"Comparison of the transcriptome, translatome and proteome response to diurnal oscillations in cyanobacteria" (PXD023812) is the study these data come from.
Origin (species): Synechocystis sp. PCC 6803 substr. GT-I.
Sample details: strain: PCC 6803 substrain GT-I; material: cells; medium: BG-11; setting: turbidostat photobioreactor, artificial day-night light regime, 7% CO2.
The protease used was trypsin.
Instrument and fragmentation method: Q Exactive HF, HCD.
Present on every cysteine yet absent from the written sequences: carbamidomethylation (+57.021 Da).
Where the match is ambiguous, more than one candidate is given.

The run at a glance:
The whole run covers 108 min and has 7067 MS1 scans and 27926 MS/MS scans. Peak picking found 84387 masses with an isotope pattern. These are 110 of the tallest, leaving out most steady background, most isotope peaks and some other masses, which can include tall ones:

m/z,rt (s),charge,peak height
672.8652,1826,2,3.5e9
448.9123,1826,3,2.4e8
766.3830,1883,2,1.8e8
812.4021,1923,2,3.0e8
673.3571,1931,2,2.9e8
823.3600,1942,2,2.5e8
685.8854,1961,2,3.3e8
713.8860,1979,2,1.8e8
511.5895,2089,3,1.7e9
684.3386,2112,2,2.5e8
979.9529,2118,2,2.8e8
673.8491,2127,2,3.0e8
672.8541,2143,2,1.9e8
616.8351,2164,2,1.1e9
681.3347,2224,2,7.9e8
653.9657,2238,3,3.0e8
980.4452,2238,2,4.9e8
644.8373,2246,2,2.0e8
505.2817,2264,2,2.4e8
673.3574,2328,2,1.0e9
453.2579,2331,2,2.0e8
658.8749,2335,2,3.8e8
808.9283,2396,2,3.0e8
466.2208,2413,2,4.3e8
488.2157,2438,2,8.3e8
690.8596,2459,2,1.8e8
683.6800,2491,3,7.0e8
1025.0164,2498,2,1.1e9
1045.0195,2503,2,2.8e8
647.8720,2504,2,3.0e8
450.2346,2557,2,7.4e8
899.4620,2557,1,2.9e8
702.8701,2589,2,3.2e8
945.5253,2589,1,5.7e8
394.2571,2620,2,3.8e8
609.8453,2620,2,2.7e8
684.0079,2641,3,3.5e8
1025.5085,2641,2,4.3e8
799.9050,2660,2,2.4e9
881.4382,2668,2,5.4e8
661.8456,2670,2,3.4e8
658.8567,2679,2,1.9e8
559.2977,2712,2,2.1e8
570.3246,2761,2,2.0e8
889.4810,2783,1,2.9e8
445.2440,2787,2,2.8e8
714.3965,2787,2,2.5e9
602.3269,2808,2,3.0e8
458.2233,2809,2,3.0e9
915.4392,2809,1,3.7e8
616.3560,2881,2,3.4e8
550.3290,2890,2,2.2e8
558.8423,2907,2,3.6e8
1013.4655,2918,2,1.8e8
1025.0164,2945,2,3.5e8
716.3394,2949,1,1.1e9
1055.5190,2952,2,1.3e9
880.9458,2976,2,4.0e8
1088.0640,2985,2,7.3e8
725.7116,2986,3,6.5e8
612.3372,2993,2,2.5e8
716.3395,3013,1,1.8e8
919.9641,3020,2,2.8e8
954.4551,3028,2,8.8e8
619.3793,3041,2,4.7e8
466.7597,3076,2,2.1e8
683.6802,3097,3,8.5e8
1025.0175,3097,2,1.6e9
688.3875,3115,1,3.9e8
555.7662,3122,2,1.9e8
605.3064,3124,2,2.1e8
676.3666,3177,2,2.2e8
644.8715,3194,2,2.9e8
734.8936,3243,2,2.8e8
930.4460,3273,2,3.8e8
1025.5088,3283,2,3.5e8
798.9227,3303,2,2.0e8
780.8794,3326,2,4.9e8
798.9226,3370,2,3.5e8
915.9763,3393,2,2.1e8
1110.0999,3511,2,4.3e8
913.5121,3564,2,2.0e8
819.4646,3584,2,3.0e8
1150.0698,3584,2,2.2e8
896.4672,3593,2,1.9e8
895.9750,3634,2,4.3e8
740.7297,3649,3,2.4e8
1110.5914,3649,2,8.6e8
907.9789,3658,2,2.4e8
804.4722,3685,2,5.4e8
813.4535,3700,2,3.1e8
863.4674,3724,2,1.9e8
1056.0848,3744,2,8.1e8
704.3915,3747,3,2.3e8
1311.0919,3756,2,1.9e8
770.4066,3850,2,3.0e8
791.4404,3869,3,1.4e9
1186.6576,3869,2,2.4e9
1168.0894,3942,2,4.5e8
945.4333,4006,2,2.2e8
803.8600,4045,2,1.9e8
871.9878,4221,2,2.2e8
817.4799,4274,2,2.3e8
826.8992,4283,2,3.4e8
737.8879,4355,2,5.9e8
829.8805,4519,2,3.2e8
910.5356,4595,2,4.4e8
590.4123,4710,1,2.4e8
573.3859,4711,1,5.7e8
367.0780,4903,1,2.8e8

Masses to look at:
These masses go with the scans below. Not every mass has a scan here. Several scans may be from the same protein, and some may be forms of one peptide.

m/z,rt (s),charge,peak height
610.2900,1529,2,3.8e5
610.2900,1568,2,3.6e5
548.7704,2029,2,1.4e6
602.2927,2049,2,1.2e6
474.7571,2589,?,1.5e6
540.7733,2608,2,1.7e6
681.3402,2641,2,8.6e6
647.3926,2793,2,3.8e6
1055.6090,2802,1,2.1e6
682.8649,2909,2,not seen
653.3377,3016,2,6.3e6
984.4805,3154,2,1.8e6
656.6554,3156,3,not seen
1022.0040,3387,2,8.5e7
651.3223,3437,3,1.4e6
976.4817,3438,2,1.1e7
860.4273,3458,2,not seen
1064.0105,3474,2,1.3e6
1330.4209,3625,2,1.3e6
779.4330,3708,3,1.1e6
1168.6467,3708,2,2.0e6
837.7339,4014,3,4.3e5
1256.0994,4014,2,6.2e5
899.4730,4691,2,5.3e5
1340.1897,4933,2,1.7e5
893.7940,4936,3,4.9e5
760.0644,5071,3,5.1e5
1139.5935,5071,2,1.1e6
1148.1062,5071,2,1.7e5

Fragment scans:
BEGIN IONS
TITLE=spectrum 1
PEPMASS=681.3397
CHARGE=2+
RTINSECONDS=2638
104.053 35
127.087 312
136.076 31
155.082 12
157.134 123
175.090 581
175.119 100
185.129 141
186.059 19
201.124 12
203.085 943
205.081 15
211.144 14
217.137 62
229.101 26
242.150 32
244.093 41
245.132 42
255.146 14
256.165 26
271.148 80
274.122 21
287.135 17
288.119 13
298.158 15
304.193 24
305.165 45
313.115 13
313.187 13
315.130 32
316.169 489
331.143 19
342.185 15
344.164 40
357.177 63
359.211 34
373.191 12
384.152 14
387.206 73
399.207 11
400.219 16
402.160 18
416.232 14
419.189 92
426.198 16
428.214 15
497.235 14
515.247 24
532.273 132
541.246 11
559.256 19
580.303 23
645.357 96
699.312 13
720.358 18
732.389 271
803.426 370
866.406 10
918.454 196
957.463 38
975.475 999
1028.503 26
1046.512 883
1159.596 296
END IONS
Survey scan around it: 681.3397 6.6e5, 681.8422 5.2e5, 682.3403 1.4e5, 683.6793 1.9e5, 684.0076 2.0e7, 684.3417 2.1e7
Assignments: imm M at 104.053, a2+ at 175.090, y1+ at 175.119, b2+ at 203.085, MI-CO internal at 217.137, MI internal at 245.132, TAD internal at 288.119, b3-H2O+ at 298.158, b3+ at 316.169, PSTA internal at 357.177, y10-NH3++ at 515.247, y11++ at 580.303, y10-H2O+ at 1028.503, y10+ at 1046.512, y11+ at 1159.596
Candidate sequences:
#1 AMIDPSTADITAR - probable

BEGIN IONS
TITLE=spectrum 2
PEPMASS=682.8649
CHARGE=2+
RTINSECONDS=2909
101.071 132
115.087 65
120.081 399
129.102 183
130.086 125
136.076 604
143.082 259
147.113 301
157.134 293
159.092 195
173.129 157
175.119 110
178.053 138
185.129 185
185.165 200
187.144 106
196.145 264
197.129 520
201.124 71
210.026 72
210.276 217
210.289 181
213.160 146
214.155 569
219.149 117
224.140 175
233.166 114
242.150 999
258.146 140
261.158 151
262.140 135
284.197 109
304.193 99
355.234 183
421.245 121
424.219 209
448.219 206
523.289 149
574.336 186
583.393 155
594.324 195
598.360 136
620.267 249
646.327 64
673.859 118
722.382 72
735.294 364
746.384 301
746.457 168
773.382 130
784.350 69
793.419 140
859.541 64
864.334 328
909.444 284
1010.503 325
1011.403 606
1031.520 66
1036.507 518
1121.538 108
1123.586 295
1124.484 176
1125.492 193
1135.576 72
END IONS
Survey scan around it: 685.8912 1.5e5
Assignments: a1+ at 101.071, y1-H2O+ at 129.102, y1-NH3+ at 130.086, imm Y at 136.076, y1+ at 147.113, imm W at 159.092, a2+ at 214.155, b2-H2O+ at 224.140, b2+ at 242.150, b3+ at 355.234, y4+ at 574.336, precursor-H2O++ at 673.859, y6+ at 746.384, b7-H2O+ at 773.382, y7+ at 909.444, y8+ at 1010.503, y9+ at 1123.586
Candidate sequences:
#1 QILTYGDWQIK - confident

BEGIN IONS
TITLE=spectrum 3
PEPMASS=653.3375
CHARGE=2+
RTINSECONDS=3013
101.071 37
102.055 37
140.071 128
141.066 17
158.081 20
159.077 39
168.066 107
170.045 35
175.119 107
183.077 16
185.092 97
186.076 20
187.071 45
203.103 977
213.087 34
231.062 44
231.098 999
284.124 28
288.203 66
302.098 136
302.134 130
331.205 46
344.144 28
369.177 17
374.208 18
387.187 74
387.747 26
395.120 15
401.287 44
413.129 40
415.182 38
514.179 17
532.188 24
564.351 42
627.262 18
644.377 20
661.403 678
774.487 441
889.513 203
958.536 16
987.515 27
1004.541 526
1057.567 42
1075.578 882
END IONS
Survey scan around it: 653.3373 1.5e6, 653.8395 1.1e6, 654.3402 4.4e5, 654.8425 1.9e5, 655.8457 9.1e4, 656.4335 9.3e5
Assignments: imm E at 102.055, AN[Deamidated]-CO internal at 159.077, y1+ at 175.119, AN[Deamidated] internal at 187.071, a2+ at 203.103, b2-H2O+ at 213.087, N[Deamidated]D internal at 231.062, b2+ at 231.098, b3-H2O+ at 284.124, y2+ at 288.203, AN[Deamidated]D internal at 302.098, b3+ at 302.134, y5++ at 331.205, N[Deamidated]DL internal at 344.144, LPY internal at 374.208, y6++ at 387.747, y3+ at 401.287, AN[Deamidated]DL internal at 415.182, b5-H2O+ at 514.179, b5+ at 532.188, y4+ at 564.351, b6-H2O+ at 627.262, y5-NH3+ at 644.377, y5+ at 661.403, y6+ at 774.487, y7+ at 889.513, y8-NH3+ at 987.515, y8+ at 1004.541, y9-H2O+ at 1057.567, y9+ at 1075.578
Candidate sequences:
#1 TEAN[Deamidated]DLPYLLR - confident

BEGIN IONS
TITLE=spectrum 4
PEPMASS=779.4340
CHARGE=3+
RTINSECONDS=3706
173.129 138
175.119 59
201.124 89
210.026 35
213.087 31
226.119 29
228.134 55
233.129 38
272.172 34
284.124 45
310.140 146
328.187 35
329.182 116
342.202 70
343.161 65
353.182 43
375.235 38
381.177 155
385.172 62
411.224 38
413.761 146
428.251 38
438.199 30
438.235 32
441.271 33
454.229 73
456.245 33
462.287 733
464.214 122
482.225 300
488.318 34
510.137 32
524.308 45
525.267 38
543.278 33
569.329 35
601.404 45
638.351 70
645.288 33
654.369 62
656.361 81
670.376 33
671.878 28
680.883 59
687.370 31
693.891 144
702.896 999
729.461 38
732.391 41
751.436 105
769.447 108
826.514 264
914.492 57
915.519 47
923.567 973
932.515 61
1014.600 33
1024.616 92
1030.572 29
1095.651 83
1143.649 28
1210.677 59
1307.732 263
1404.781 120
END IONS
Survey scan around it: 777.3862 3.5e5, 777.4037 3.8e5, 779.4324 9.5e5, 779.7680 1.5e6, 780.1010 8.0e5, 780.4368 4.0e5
Assignments: a2+ at 173.129, y1+ at 175.119, b2+ at 201.124, PD internal at 213.087, PQ internal at 226.119, VQ internal at 228.134, PDA internal at 284.124, PPD internal at 310.140, VDL internal at 328.187, b3+ at 329.182, DLL internal at 342.202, QVD internal at 343.161, y3+ at 375.235, PPDA internal at 381.177, PDAT internal at 385.172, b4-NH3+ at 411.224, y7++ at 413.761, b4+ at 428.251, VDLL internal at 441.271, QVDL internal at 456.245, y8++ at 462.287, PPDAT internal at 482.225, y4+ at 488.318, b5-H2O+ at 525.267, b5+ at 543.278, y5+ at 601.404, b6-H2O+ at 638.351, y12++ at 654.369, b6+ at 656.361, y13-H2O++ at 693.891, y13++ at 702.896, y6+ at 729.461, b7-H2O+ at 751.436, b7+ at 769.447, y7+ at 826.514, b8-H2O+ at 914.492, y8+ at 923.567, b8+ at 932.515, y9+ at 1024.616, y10+ at 1095.651, y11+ at 1210.677, y12+ at 1307.732, y13+ at 1404.781
Candidate sequences:
#1 TVQVDLLYPPDATPPQLLTVR - confident

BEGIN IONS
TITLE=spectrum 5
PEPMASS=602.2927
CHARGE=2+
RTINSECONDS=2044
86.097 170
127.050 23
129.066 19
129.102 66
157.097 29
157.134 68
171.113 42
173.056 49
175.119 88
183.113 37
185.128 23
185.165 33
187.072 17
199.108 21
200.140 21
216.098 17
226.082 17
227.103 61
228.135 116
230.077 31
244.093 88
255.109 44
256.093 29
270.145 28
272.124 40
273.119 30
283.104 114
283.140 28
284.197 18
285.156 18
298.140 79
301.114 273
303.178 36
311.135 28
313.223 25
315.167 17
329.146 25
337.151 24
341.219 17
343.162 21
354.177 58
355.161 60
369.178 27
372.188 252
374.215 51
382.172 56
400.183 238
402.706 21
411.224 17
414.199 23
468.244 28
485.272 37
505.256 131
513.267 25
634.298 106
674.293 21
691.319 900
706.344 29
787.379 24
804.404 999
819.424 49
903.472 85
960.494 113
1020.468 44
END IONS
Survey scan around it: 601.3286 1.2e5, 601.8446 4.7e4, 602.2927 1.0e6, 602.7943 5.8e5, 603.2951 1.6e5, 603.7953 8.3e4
Assignments: imm L/I at 86.097, AG internal at 129.066, GV-CO internal at 129.102, GV internal at 157.097, IG internal at 171.113, b2+ at 173.056, y1+ at 175.119, DA internal at 187.072, a3+ at 216.098, b3-H2O+ at 226.082, AGV internal at 228.135, b3+ at 244.093, a4+ at 273.119, b4-H2O+ at 283.104, b4+ at 301.114, y2+ at 303.178, AGVI internal at 341.219, DAGV internal at 343.162, a5+ at 372.188, y3+ at 374.215, b5-H2O+ at 382.172, b5+ at 400.183, y7++ at 402.706, a6+ at 485.272, y4+ at 505.256, b6+ at 513.267, y5+ at 634.298, y6-NH3+ at 674.293, y6+ at 691.319, y7-NH3+ at 787.379, y7+ at 804.404, y8+ at 903.472, y9+ at 960.494
Candidate sequences:
#1 GDAGVIGEMAQR - confident

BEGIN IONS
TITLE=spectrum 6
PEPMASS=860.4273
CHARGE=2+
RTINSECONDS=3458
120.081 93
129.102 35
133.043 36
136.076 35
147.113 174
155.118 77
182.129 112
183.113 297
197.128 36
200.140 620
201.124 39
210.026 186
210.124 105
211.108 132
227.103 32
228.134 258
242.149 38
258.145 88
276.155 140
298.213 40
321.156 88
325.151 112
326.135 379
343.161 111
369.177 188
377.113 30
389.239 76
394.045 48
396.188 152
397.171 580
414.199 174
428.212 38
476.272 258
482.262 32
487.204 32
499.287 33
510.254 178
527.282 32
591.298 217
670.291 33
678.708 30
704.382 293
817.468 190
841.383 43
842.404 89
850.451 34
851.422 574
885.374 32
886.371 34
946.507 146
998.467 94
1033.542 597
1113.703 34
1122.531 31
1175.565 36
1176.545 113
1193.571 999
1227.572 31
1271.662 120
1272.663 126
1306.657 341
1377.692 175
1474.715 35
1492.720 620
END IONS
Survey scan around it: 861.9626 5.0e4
Assignments: y1-H2O+ at 129.102, imm C(cam) at 133.043, y1+ at 147.113, SL-H2O internal at 183.113, a2+ at 200.140, SL internal at 201.124, b2-H2O+ at 210.124, b2-NH3+ at 211.108, b2+ at 228.134, y2-H2O+ at 258.145, y2+ at 276.155, b3-H2O+ at 325.151, b3-NH3+ at 326.135, b3+ at 343.161, CSE internal at 377.113, y3+ at 389.239, b4-H2O+ at 396.188, b4-NH3+ at 397.171, b4+ at 414.199, y4+ at 476.272, a5+ at 499.287, b5-NH3+ at 510.254, b5+ at 527.282, y5+ at 591.298, b6-NH3+ at 670.291, y6+ at 704.382, y7+ at 817.468, precursor-H2O++ at 851.422, b8-H2O+ at 885.374, b8-H2O+ isotope at 886.371, y8+ at 946.507, b9-H2O+ at 998.467, y9+ at 1033.542, y10-H2O+ at 1175.565, y10-NH3+ at 1176.545, y10+ at 1193.571, y11+ at 1306.657, y12+ at 1377.692, y13-H2O+ at 1474.715, y13+ at 1492.720
Candidate sequences:
#1 QVDALCSEILDSLEK - confident

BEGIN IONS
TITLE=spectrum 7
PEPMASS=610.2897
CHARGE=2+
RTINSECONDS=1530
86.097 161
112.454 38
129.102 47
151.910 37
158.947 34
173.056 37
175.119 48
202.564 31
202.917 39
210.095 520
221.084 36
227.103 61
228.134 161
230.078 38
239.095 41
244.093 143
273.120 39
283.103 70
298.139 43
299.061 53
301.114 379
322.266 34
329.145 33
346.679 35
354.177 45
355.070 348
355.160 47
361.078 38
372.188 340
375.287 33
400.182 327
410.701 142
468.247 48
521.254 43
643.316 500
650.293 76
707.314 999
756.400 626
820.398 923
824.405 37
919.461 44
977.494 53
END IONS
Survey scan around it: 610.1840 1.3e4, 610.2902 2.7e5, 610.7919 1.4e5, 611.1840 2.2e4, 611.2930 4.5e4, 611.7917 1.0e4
Compared with scan 5, this peptide measures about 15.99 Da heavier. The peaks in common include scan 5's b2+, b3+, b4+, b5+ and y1+. Moved by the same mass, divided by the ion's charge: that scan's y4+ to 521.254, y5+ to 650.293, y6+ to 707.314, y7+ to 820.398, y7++ to 410.701.
Assignments: imm L/I at 86.097, b2+ at 173.056, y1+ at 175.119, AGV internal at 228.134, b3+ at 244.093, a4+ at 273.120, b4-H2O+ at 283.103, b4+ at 301.114, a5+ at 372.188, b5+ at 400.182, y7++ at 410.701, y4+ at 521.254, y6-CH4SO+ at 643.316, y5+ at 650.293, y6+ at 707.314, y7-CH4SO+ at 756.400, y7+ at 820.398, y8+ at 919.461
Candidate sequences:
#1 GDAGVIGEM[Oxidation]AQR - confident

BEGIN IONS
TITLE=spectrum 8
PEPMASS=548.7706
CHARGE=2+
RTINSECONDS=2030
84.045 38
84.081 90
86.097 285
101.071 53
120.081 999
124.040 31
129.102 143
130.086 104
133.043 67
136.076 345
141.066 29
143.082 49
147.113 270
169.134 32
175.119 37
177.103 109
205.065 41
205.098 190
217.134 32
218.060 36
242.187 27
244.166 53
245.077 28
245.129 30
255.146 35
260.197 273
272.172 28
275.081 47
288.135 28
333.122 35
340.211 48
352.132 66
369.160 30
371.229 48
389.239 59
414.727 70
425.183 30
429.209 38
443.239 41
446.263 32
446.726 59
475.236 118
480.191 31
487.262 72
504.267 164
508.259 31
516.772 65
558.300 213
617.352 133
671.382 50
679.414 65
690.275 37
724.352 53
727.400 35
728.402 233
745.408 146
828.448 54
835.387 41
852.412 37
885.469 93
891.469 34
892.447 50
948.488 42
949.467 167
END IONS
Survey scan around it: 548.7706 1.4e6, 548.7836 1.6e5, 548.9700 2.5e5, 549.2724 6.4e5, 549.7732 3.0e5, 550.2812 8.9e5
Assignments: imm E-H2O at 84.045, imm K-NH3 at 84.081, imm L/I at 86.097, imm Q at 101.071, imm F at 120.081, y1-H2O+ at 129.102, y1-NH3+ at 130.086, y1+ at 147.113, a2+ at 177.103, GM[Oxidation] internal at 205.065, b2+ at 205.098, y2-H2O+ at 242.187, DE internal at 245.077, y2+ at 260.197, b3-CH4SO+ at 288.135, GM[Oxidation]Q internal at 333.122, b3+ at 352.132, y3-H2O+ at 371.229, y3+ at 389.239, y7-CH4SO++ at 414.727, y8-CH4SO++ at 443.239, y7++ at 446.726, y8++ at 475.236, b4+ at 480.191, y4+ at 504.267, precursor-CH4SO++ at 516.772, y5+ at 617.352, y6-H2O+ at 727.400, y6+ at 745.408, y7-CH4SO+ at 828.448, y8-CH4SO+ at 885.469, y7+ at 892.447, y8+ at 949.467
Candidate sequences:
#1 FGM[Oxidation]QIDELK - confident

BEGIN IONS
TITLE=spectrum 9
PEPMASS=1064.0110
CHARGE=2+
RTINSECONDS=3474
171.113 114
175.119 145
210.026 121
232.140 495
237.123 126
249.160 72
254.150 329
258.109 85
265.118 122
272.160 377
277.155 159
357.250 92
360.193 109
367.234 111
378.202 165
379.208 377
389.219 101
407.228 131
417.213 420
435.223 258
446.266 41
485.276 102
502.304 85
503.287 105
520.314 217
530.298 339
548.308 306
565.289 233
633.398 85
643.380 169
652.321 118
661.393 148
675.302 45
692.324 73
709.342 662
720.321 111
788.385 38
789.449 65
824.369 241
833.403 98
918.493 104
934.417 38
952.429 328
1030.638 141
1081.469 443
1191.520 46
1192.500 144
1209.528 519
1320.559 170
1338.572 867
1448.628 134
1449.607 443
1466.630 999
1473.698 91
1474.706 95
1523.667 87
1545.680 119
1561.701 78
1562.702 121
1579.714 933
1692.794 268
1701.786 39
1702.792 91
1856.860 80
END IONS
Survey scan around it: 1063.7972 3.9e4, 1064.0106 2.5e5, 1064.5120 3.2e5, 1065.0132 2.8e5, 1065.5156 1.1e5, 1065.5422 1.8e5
Assignments: b2+ at 171.113, y1+ at 175.119, y2+ at 232.140, TY-CO internal at 237.123, YL-CO internal at 249.160, b3-H2O+ at 254.150, QE internal at 258.109, TY internal at 265.118, b3+ at 272.160, YL internal at 277.155, LTY-H2O internal at 360.193, LTY internal at 378.202, y3+ at 379.208, a4+ at 407.228, b4-H2O+ at 417.213, b4+ at 435.223, a5+ at 520.314, b5-H2O+ at 530.298, b5+ at 548.308, y4+ at 565.289, a6+ at 633.398, b6-H2O+ at 643.380, y5+ at 652.321, b6+ at 661.393, y6+ at 709.342, b7+ at 789.449, y7+ at 824.369, b8+ at 918.493, y8-H2O+ at 934.417, y8+ at 952.429, y9+ at 1081.469, y10-H2O+ at 1191.520, y10-NH3+ at 1192.500, y10+ at 1209.528, y11-H2O+ at 1320.559, y11+ at 1338.572, y12-H2O+ at 1448.628, y12-NH3+ at 1449.607, y12+ at 1466.630, y13-H2O+ at 1561.701, y13-H2O+ isotope at 1562.702, y13+ at 1579.714, y14+ at 1692.794
Candidate sequences:
#1 GLTYLLQEQEQDGSWFGR - confident

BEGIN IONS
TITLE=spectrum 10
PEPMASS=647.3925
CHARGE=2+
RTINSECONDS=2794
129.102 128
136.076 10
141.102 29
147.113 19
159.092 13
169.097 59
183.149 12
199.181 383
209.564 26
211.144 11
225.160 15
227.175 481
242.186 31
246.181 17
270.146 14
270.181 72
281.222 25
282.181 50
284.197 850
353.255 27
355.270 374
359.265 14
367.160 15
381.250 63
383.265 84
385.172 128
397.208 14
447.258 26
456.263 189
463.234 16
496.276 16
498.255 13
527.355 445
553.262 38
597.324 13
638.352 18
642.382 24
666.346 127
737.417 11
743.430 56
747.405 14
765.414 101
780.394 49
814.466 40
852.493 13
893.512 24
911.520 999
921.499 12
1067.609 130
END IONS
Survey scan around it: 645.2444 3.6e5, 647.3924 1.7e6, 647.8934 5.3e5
Assignments: y1-H2O+ at 129.102, PA-CO internal at 141.102, y1+ at 147.113, PA internal at 169.097, a2+ at 199.181, b2+ at 227.175, y2+ at 246.181, PAT internal at 270.146, LGV internal at 270.181, PAL internal at 282.181, b3+ at 284.197, a4+ at 355.270, y3+ at 359.265, PALV internal at 381.250, b4+ at 383.265, PATD internal at 385.172, DPAL internal at 397.208, y9-H2O++ at 447.258, y9++ at 456.263, y5+ at 527.355, PATDPA internal at 553.262, y6+ at 642.382, y7+ at 743.430, y8+ at 814.466, y9-H2O+ at 893.512, y9+ at 911.520, y11+ at 1067.609
Candidate sequences:
#1 ILGVPATDPALVK - confident

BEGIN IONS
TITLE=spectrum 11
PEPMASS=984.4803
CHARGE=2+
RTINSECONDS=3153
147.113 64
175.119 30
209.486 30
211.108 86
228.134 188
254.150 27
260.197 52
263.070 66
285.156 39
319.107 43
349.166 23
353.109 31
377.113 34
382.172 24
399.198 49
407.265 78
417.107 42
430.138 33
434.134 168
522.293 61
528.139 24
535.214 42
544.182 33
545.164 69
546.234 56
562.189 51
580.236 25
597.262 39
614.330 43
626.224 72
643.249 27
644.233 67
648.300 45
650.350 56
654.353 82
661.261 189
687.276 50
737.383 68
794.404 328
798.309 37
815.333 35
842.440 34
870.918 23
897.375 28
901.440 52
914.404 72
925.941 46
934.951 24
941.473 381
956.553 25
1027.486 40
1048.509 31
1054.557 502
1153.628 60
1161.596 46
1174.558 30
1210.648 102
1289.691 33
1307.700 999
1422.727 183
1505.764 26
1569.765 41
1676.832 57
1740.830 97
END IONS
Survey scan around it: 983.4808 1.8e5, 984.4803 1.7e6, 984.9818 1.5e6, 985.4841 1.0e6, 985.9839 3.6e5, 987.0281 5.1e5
Assignments: y1+ at 147.113, b2-NH3+ at 211.108, b2+ at 228.134, PGV internal at 254.150, y2+ at 260.197, M[Oxidation]D internal at 263.070, b3+ at 285.156, GNM[Oxidation] internal at 319.107, NM[Oxidation]D internal at 377.113, b4-NH3+ at 382.172, b4+ at 399.198, y3+ at 407.265, GNM[Oxidation]D internal at 434.134, y4+ at 522.293, b5+ at 546.234, b6-CH4SO+ at 597.262, b6-H2O+ at 643.249, b6-NH3+ at 644.233, y5+ at 650.350, y12++ at 654.353, b6+ at 661.261, y6+ at 737.383, y7+ at 794.404, b8-NH3+ at 798.309, b8+ at 815.333, y16++ at 870.918, b9-NH3+ at 897.375, b9+ at 914.404, y17-H2O++ at 925.941, y17++ at 934.951, y8+ at 941.473, b10+ at 1027.486, y9+ at 1054.557, y10+ at 1153.628, b11+ at 1174.558, y11+ at 1210.648, y12-H2O+ at 1289.691, y12+ at 1307.700, y13+ at 1422.727, y14-CH4SO+ at 1505.764, y14+ at 1569.765, y16-CH4SO+ at 1676.832, y16+ at 1740.830
Candidate sequences:
#1 VQGNM[Oxidation]DPGVLFGSQDFIK - confident

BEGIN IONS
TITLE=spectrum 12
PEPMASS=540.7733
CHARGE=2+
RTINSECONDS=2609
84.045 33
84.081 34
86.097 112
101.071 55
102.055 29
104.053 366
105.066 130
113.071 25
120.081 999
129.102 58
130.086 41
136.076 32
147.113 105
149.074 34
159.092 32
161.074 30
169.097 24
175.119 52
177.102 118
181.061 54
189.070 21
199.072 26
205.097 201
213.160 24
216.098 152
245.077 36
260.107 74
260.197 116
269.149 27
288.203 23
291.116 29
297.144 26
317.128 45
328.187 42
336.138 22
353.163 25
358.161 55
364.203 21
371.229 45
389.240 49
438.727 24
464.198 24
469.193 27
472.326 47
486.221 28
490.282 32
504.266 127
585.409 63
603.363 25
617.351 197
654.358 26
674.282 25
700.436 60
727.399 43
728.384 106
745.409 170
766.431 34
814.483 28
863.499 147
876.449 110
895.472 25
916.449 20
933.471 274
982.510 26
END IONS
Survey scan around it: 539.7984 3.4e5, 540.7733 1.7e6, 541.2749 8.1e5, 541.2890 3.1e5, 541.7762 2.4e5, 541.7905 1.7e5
Against scan 8, this peptide measures about 15.99 Da lighter. Shared peaks include scan 8's b2+, y1+, y2+, y3+, y4+, y5+ and y6+. Shifted by that mass, divided by the ion's charge: scan 8's b3+ to 336.138, b4+ to 464.198, y7+ to 876.449, y7++ to 438.727, y8+ to 933.471.
Assignments: imm E-H2O at 84.045, imm K-NH3 at 84.081, imm L/I at 86.097, imm Q at 101.071, imm E at 102.055, imm M at 104.053, imm F at 120.081, y1-H2O+ at 129.102, y1-NH3+ at 130.086, y1+ at 147.113, GM-CO internal at 161.074, a2+ at 177.102, GM internal at 189.070, b2+ at 205.097, DE internal at 245.077, MQ internal at 260.107, y2+ at 260.197, GMQ internal at 317.128, b3+ at 336.138, IDE internal at 358.161, y6-H2O++ at 364.203, y3-H2O+ at 371.229, y3+ at 389.240, y7++ at 438.727, b4+ at 464.198, QIDE internal at 486.221, y4+ at 504.266, y5+ at 617.351, y6-H2O+ at 727.399, y6-NH3+ at 728.384, y6+ at 745.409, y7+ at 876.449, y8-NH3+ at 916.449, y8+ at 933.471
Candidate sequences:
#1 FGMQIDELK - confident

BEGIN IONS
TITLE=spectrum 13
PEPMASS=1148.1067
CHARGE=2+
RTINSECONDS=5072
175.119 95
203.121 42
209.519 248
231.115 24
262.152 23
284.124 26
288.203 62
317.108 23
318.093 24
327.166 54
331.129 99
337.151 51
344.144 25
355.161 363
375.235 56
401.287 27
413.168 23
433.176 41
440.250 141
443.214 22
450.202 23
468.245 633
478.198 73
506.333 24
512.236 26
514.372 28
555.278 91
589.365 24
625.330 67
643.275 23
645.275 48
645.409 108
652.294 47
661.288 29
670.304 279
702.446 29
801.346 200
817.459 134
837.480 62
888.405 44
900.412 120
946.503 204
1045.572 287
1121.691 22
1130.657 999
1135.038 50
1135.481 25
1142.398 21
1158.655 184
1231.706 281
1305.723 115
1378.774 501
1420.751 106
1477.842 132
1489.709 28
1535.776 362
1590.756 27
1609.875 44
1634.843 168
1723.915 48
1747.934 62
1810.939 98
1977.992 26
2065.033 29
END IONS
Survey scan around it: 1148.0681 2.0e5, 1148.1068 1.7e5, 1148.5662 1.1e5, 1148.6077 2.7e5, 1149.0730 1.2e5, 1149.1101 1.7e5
Assignments: y1+ at 175.119, MV-CO internal at 203.121, MV internal at 231.115, y2+ at 262.152, b3-NH3+ at 284.124, b4-NH3+ at 355.161, y3+ at 375.235, SDMV internal at 433.176, b5-NH3+ at 468.245, PPVLV internal at 506.333, b6-NH3+ at 555.278, y5+ at 625.330, b7-NH3+ at 670.304, b8-NH3+ at 801.346, y7+ at 837.480, b9-NH3+ at 900.412, y10+ at 1130.657, y11+ at 1231.706, y12+ at 1378.774, y13+ at 1477.842, y15+ at 1723.915, y16+ at 1810.939
Candidate sequences:
#1 QATAISDMVFTPPVLVSYISR - confident

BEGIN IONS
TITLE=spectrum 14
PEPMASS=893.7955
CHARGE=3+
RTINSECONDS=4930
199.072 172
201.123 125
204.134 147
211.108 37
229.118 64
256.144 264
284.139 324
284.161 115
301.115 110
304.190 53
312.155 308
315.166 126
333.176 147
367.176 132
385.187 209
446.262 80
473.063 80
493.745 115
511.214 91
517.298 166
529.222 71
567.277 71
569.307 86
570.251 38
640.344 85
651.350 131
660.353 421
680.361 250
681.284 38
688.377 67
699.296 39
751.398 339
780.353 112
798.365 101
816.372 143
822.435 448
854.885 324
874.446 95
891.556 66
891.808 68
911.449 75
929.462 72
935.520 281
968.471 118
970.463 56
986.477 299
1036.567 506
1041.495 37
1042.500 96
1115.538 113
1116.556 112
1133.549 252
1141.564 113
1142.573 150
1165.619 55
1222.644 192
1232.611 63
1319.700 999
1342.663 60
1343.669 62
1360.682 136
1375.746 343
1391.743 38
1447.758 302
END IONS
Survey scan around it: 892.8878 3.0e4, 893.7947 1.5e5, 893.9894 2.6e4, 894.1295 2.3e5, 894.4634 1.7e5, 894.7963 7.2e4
Assignments: a2+ at 201.123, y2+ at 204.134, b2-H2O+ at 211.108, b2+ at 229.118, PW-CO internal at 256.144, PW internal at 284.139, GN[Deamidated]Q internal at 301.115, y3-H2O+ at 315.166, y3+ at 333.176, PWT-H2O internal at 367.176, PWT internal at 385.187, y4+ at 446.262, b5-H2O+ at 511.214, y5+ at 517.298, b5+ at 529.222, PWTLA internal at 569.307, PWTLAA internal at 640.344, y12-H2O++ at 651.350, y12++ at 660.353, y6+ at 680.361, b7-H2O+ at 699.296, y7+ at 751.398, b8-H2O+ at 798.365, b8+ at 816.372, y8+ at 822.435, b9-H2O+ at 911.449, b9+ at 929.462, y9+ at 935.520, b10-H2O+ at 968.471, b10+ at 986.477, y10+ at 1036.567, b11-H2O+ at 1115.538, b11+ at 1133.549, y11+ at 1222.644, b12+ at 1232.611, y12+ at 1319.700, b14-H2O+ at 1342.663, b14-H2O+ isotope at 1343.669, b14+ at 1360.682, y14+ at 1447.758
Candidate sequences:
#1 EVGN[Deamidated]QSTVLGFVGAPWTLAAYAIEGK - likely
#2 EVGNQ[Deamidated]STVLGFVGAPWTLAAYAIEGK - unlikely

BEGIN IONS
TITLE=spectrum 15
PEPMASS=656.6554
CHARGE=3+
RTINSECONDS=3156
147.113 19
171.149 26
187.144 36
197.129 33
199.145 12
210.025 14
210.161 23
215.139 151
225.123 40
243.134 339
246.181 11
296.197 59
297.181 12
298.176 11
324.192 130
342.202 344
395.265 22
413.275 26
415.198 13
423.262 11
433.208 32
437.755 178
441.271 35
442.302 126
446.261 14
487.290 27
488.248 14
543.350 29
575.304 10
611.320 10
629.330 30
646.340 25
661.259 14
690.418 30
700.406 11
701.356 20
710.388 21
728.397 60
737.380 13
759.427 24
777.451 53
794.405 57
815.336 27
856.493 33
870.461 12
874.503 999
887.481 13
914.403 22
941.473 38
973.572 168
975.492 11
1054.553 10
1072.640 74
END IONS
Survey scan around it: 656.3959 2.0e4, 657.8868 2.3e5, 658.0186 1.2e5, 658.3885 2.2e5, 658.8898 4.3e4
The same neutral mass as scan 11, in a different charge state and at about the same time. The peaks in common include scan 11's b6+, b8+, b9+, y1+, y6+, y7+, y8+ and y9+.
Assignments: y1+ at 147.113, b6+ at 661.259, y6+ at 737.380, y7+ at 794.405, b8+ at 815.336, b9+ at 914.403, y8+ at 941.473, y9+ at 1054.553
Candidate sequences:
#1 VQGNM[Oxidation]DPGVLFGSQDFIK - probable

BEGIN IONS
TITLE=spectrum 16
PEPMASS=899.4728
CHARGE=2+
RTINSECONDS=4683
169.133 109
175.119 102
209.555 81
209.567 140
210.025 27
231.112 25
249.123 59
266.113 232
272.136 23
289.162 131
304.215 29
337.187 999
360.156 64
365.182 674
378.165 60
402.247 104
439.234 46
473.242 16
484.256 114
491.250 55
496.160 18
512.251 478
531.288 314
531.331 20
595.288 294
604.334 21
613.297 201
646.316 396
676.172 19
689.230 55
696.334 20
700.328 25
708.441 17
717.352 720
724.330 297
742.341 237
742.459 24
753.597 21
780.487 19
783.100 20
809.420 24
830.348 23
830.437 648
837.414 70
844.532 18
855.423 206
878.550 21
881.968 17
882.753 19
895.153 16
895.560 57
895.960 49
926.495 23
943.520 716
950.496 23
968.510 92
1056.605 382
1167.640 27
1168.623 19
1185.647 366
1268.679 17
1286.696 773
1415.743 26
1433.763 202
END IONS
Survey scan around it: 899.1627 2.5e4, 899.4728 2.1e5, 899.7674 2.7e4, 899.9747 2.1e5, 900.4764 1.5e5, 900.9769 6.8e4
Assignments: y1+ at 175.119, FT-H2O internal at 231.112, FT internal at 249.123, b3+ at 266.113, y2-NH3+ at 272.136, y2+ at 289.162, a4+ at 337.187, FTE-H2O internal at 360.156, b4+ at 365.182, FTE internal at 378.165, y3+ at 402.247, a5+ at 484.256, FTEI internal at 491.250, b5+ at 512.251, y4+ at 531.288, b6-H2O+ at 595.288, b6+ at 613.297, y5+ at 646.316, y6-NH3+ at 700.328, y6+ at 717.352, b7-H2O+ at 724.330, b7+ at 742.341, y7+ at 830.437, b8-H2O+ at 837.414, b8+ at 855.423, y8-NH3+ at 926.495, y8+ at 943.520, b9-H2O+ at 950.496, b9+ at 968.510, y9+ at 1056.605, y10-H2O+ at 1167.640, y10-NH3+ at 1168.623, y10+ at 1185.647, y11-H2O+ at 1268.679, y11+ at 1286.696, y12-H2O+ at 1415.743, y12+ at 1433.763
Candidate sequences:
#1 [Gln->pyro-Glu]-QGPVFTEILLADEINR - confident

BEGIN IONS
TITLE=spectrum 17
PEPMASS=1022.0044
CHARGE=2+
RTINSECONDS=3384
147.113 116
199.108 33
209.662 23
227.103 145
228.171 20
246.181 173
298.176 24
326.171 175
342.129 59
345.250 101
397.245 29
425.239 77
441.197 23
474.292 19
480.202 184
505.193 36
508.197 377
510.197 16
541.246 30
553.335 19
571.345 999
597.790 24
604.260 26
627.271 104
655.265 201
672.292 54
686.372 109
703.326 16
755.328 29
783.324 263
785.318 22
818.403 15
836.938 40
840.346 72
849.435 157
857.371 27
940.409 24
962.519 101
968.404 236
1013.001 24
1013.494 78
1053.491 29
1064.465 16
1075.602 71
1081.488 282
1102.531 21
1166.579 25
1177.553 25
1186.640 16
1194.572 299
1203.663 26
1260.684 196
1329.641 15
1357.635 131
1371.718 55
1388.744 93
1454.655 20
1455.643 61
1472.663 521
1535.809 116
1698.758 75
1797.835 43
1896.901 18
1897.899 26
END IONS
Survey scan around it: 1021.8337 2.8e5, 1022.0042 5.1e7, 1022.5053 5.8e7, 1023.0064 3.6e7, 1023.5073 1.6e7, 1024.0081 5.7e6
Assignments: no assignments
Candidate sequences: no reliable match

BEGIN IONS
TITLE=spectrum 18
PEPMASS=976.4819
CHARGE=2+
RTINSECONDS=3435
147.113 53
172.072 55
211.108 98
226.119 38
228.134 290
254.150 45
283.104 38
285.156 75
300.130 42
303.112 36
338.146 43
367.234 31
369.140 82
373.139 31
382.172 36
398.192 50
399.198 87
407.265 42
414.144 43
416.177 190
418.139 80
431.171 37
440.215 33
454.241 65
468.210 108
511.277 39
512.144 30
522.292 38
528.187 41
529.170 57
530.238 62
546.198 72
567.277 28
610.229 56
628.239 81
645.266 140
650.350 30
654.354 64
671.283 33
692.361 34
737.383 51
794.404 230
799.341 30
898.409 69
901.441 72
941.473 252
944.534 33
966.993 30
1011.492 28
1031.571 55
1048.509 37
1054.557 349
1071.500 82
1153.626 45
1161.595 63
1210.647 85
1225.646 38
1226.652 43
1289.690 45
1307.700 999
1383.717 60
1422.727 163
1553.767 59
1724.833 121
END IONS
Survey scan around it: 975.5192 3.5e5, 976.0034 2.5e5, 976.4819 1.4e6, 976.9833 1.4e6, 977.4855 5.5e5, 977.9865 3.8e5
Relative to scan 15, the neutral mass is about 16.00 Da lighter. Recurring here: scan 15's y1+, y6+, y7+, y8+ and y9+. Moved by the same mass: scan 15's b6+ to 645.266, b8+ to 799.341, b9+ to 898.409.
Assignments: y1+ at 147.113, GN internal at 172.072, b2-NH3+ at 211.108, b2+ at 228.134, PGV internal at 254.150, b3+ at 285.156, QGN internal at 300.130, GNM internal at 303.112, PGVL internal at 367.234, b4-NH3+ at 382.172, b4+ at 399.198, y3+ at 407.265, GNMD internal at 418.139, QGNM internal at 431.171, y4+ at 522.292, b5+ at 530.238, b6-NH3+ at 628.239, b6+ at 645.266, y5+ at 650.350, y12++ at 654.354, y6+ at 737.383, y7+ at 794.404, b8+ at 799.341, b9+ at 898.409, y8+ at 941.473, b10+ at 1011.492, y9+ at 1054.557, y10+ at 1153.626, y11+ at 1210.647, y12-H2O+ at 1289.690, y12+ at 1307.700, y13+ at 1422.727, y14+ at 1553.767, y16+ at 1724.833
Candidate sequences:
#1 VQGNMDPGVLFGSQDFIK - confident

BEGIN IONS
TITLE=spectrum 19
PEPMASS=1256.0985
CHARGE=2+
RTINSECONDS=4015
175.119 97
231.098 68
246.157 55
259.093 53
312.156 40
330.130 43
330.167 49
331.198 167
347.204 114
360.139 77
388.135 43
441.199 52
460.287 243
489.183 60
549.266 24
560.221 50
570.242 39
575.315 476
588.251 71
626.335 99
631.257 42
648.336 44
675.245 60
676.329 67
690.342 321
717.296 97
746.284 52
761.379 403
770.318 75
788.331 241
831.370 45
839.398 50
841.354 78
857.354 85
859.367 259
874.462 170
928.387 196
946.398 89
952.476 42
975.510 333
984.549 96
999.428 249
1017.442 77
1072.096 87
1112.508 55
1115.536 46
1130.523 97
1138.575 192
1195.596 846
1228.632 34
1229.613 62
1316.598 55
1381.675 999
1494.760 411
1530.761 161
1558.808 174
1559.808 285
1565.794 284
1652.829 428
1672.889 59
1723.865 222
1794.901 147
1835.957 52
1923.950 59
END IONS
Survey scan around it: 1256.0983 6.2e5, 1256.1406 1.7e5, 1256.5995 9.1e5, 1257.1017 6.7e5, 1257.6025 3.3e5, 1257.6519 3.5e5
Assignments: y1+ at 175.119, TE internal at 231.098, y2+ at 246.157, EE internal at 259.093, b3-H2O+ at 312.156, EEA internal at 330.130, b3+ at 330.167, y3+ at 347.204, TEE internal at 360.139, EEE internal at 388.135, b4-H2O+ at 441.199, y4+ at 460.287, TEEE internal at 489.183, b5-H2O+ at 570.242, y5+ at 575.315, b5+ at 588.251, y6+ at 690.342, b6+ at 717.296, y7+ at 761.379, b7-H2O+ at 770.318, b7+ at 788.331, a8+ at 831.370, b8-H2O+ at 841.354, b8+ at 859.367, y8+ at 874.462, b9-H2O+ at 928.387, b9+ at 946.398, y9+ at 975.510, b10-H2O+ at 999.428, b10+ at 1017.442, b11-H2O+ at 1112.508, b11+ at 1130.523, y10+ at 1138.575, y11+ at 1195.596, b12+ at 1316.598, y12+ at 1381.675, y13+ at 1494.760, y14+ at 1565.794, y15+ at 1652.829, y16+ at 1723.865, y17+ at 1794.901, y18+ at 1923.950
Candidate sequences:
#1 DITEEEAASAIWGYTIAN[Deamidated]DITAR - confident

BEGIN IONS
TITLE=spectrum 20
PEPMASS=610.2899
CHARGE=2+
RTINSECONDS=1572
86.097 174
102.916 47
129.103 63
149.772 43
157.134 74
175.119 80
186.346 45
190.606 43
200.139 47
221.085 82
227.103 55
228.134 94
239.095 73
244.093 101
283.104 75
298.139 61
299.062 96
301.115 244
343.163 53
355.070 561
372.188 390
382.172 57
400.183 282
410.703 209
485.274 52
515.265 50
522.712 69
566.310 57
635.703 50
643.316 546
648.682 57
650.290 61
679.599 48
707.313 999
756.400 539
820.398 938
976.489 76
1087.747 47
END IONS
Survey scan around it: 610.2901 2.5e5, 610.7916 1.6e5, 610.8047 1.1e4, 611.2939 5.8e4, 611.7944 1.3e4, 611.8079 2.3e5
The same precursor as scan 7. The peaks in common include scan 7's b3+, b4+, b5+, y1+, y5+, y6+, y7+ and y7++.
Assignments: imm L/I at 86.097, y1+ at 175.119, AGV internal at 228.134, b3+ at 244.093, b4-H2O+ at 283.104, b4+ at 301.115, DAGV internal at 343.163, a5+ at 372.188, b5-H2O+ at 382.172, b5+ at 400.183, y7++ at 410.703, y10-H2O++ at 515.265, y6-CH4SO+ at 643.316, y5+ at 650.290, y6+ at 707.313, y7-CH4SO+ at 756.400, y7+ at 820.398, y9+ at 976.489
Candidate sequences:
#1 GDAGVIGEM[Oxidation]AQR - confident

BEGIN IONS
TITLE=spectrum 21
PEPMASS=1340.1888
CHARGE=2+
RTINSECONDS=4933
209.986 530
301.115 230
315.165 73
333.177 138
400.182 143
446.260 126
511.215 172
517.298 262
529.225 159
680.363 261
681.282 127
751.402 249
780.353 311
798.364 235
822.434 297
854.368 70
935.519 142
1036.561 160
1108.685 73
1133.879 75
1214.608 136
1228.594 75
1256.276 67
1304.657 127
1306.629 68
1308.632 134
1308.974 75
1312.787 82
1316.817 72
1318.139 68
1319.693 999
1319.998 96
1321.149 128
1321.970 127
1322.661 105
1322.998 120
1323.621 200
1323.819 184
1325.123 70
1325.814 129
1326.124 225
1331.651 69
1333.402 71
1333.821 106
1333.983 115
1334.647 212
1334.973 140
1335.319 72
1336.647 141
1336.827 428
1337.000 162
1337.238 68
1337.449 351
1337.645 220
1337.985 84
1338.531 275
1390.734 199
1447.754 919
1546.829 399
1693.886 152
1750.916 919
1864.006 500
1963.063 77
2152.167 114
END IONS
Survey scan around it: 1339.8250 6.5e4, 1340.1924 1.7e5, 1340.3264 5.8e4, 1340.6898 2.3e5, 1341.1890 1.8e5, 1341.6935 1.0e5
Assignments: GNQ[Deamidated] internal at 301.115, y3-H2O+ at 315.165, y3+ at 333.177, b4+ at 400.182, y4+ at 446.260, b5-H2O+ at 511.215, y5+ at 517.298, b5+ at 529.225, y6+ at 680.363, y7+ at 751.402, b8-H2O+ at 798.364, y8+ at 822.434, y9+ at 935.519, y10+ at 1036.561, b12-H2O+ at 1214.608, y12+ at 1319.693, y13+ at 1390.734, y14+ at 1447.754, y15+ at 1546.829, y16+ at 1693.886, y17+ at 1750.916, y18+ at 1864.006, y19+ at 1963.063
Candidate sequences:
#1 EVGNQ[Deamidated]STVLGFVGAPWTLAAYAIEGK - likely
#2 EVGN[Deamidated]QSTVLGFVGAPWTLAAYAIEGK - unlikely

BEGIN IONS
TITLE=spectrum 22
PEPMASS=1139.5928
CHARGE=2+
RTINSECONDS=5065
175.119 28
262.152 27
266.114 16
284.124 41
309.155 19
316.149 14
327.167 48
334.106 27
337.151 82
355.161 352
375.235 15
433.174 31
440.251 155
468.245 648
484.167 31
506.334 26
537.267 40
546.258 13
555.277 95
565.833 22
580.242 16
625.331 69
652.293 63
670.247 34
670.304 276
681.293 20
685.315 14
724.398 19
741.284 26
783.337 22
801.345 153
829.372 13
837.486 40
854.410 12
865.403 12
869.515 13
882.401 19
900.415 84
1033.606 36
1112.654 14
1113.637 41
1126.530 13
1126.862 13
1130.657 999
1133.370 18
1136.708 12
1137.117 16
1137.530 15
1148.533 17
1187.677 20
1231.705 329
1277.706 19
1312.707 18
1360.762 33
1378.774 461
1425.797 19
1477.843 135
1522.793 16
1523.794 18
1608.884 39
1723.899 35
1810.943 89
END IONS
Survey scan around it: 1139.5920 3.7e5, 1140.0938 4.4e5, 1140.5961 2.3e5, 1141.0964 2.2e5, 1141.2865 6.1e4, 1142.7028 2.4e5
Relative to scan 13, this peptide measures about 17.03 Da lighter. Recurring here: that scan's y5+, y7+, y10+, y11+, y12+, y13+, y15+ and y16+.
Assignments: y1+ at 175.119, y2+ at 262.152, b3-H2O+ at 266.114, b3+ at 284.124, ISD internal at 316.149, a4+ at 327.167, SDM internal at 334.106, b4-H2O+ at 337.151, b4+ at 355.161, y3+ at 375.235, SDMV internal at 433.174, a5+ at 440.251, b5+ at 468.245, PPVLV internal at 506.334, b6-H2O+ at 537.267, b6+ at 555.277, y10++ at 565.833, y5+ at 625.331, b7-H2O+ at 652.293, b7+ at 670.304, y6+ at 724.398, b8-H2O+ at 783.337, b8+ at 801.345, y7+ at 837.486, b9-H2O+ at 882.401, b9+ at 900.415, y9+ at 1033.606, y10-H2O+ at 1112.654, y10-NH3+ at 1113.637, y10+ at 1130.657, b11+ at 1148.533, y11+ at 1231.705, y12-H2O+ at 1360.762, y12+ at 1378.774, y13+ at 1477.843, y14+ at 1608.884, y15+ at 1723.899, y16+ at 1810.943
Candidate sequences:
#1 [Gln->pyro-Glu]-QATAISDMVFTPPVLVSYISR - confident

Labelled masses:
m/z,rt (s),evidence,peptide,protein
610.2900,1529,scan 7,GDAGVIGEM[Oxidation]AQR,glgX
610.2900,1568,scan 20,GDAGVIGEM[Oxidation]AQR,glgX
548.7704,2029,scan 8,FGM[Oxidation]QIDELK,glgX
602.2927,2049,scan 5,GDAGVIGEMAQR,glgX
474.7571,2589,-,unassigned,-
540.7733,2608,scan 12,FGMQIDELK,glgX
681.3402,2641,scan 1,AMIDPSTADITAR,shc
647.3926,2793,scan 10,ILGVPATDPALVK,shc
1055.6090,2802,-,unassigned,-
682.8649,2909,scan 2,QILTYGDWQIK,shc
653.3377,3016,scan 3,TEAN[Deamidated]DLPYLLR,hemE
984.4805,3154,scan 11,VQGNM[Oxidation]DPGVLFGSQDFIK,hemE
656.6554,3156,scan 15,VQGNM[Oxidation]DPGVLFGSQDFIK,hemE
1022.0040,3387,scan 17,unassigned,-
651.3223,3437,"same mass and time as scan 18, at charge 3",VQGNMDPGVLFGSQDFIK,hemE
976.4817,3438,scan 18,VQGNMDPGVLFGSQDFIK,hemE
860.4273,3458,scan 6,QVDALCSEILDSLEK,dnaK3
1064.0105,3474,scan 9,GLTYLLQEQEQDGSWFGR,shc
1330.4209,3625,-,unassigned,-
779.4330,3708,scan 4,TVQVDLLYPPDATPPQLLTVR,Slr1263 protein (P73803)
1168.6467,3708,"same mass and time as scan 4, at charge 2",TVQVDLLYPPDATPPQLLTVR,Slr1263 protein (P73803)
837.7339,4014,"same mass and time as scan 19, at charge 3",DITEEEAASAIWGYTIAN[Deamidated]DITAR,hpcE
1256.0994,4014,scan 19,DITEEEAASAIWGYTIAN[Deamidated]DITAR,hpcE
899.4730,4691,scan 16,[Gln->pyro-Glu]-QGPVFTEILLADEINR,morR
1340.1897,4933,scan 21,EVGNQ[Deamidated]STVLGFVGAPWTLAAYAIEGK (site uncertain),hemE
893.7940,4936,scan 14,EVGN[Deamidated]QSTVLGFVGAPWTLAAYAIEGK (site uncertain),hemE
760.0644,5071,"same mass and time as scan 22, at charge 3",[Gln->pyro-Glu]-QATAISDMVFTPPVLVSYISR,hpcE
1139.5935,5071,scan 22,[Gln->pyro-Glu]-QATAISDMVFTPPVLVSYISR,hpcE
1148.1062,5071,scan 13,QATAISDMVFTPPVLVSYISR,hpcE

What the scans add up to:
- Scans 1, 2, 9 and 10: 4 peptides of Squalene-hopene-cyclase (shc, P73914). These scans cover residues 106-118, 352-362, 447-459 and 479-496 of its 647 residues.
- Scans 3, 11, 14, 15, 18 and 21: 3 peptides of Uroporphyrinogen decarboxylase (hemE, P54224). These scans cover residues 2-12, 135-160 and 287-304 of its 350 residues.
- Scans 5, 7, 8, 12 and 20: 2 peptides of Glycogen operon protein GlgX (glgX, P73608). These scans cover residues 252-260 and 424-435 of its 707 residues.
- Scans 13, 19 and 22: 2 peptides of 5-oxo-1,2,5-tricarboxilic-3-penten acid decarboxilase/isomer (hpcE, P73637). These scans cover residues 124-146 and 193-213 of its 276 residues.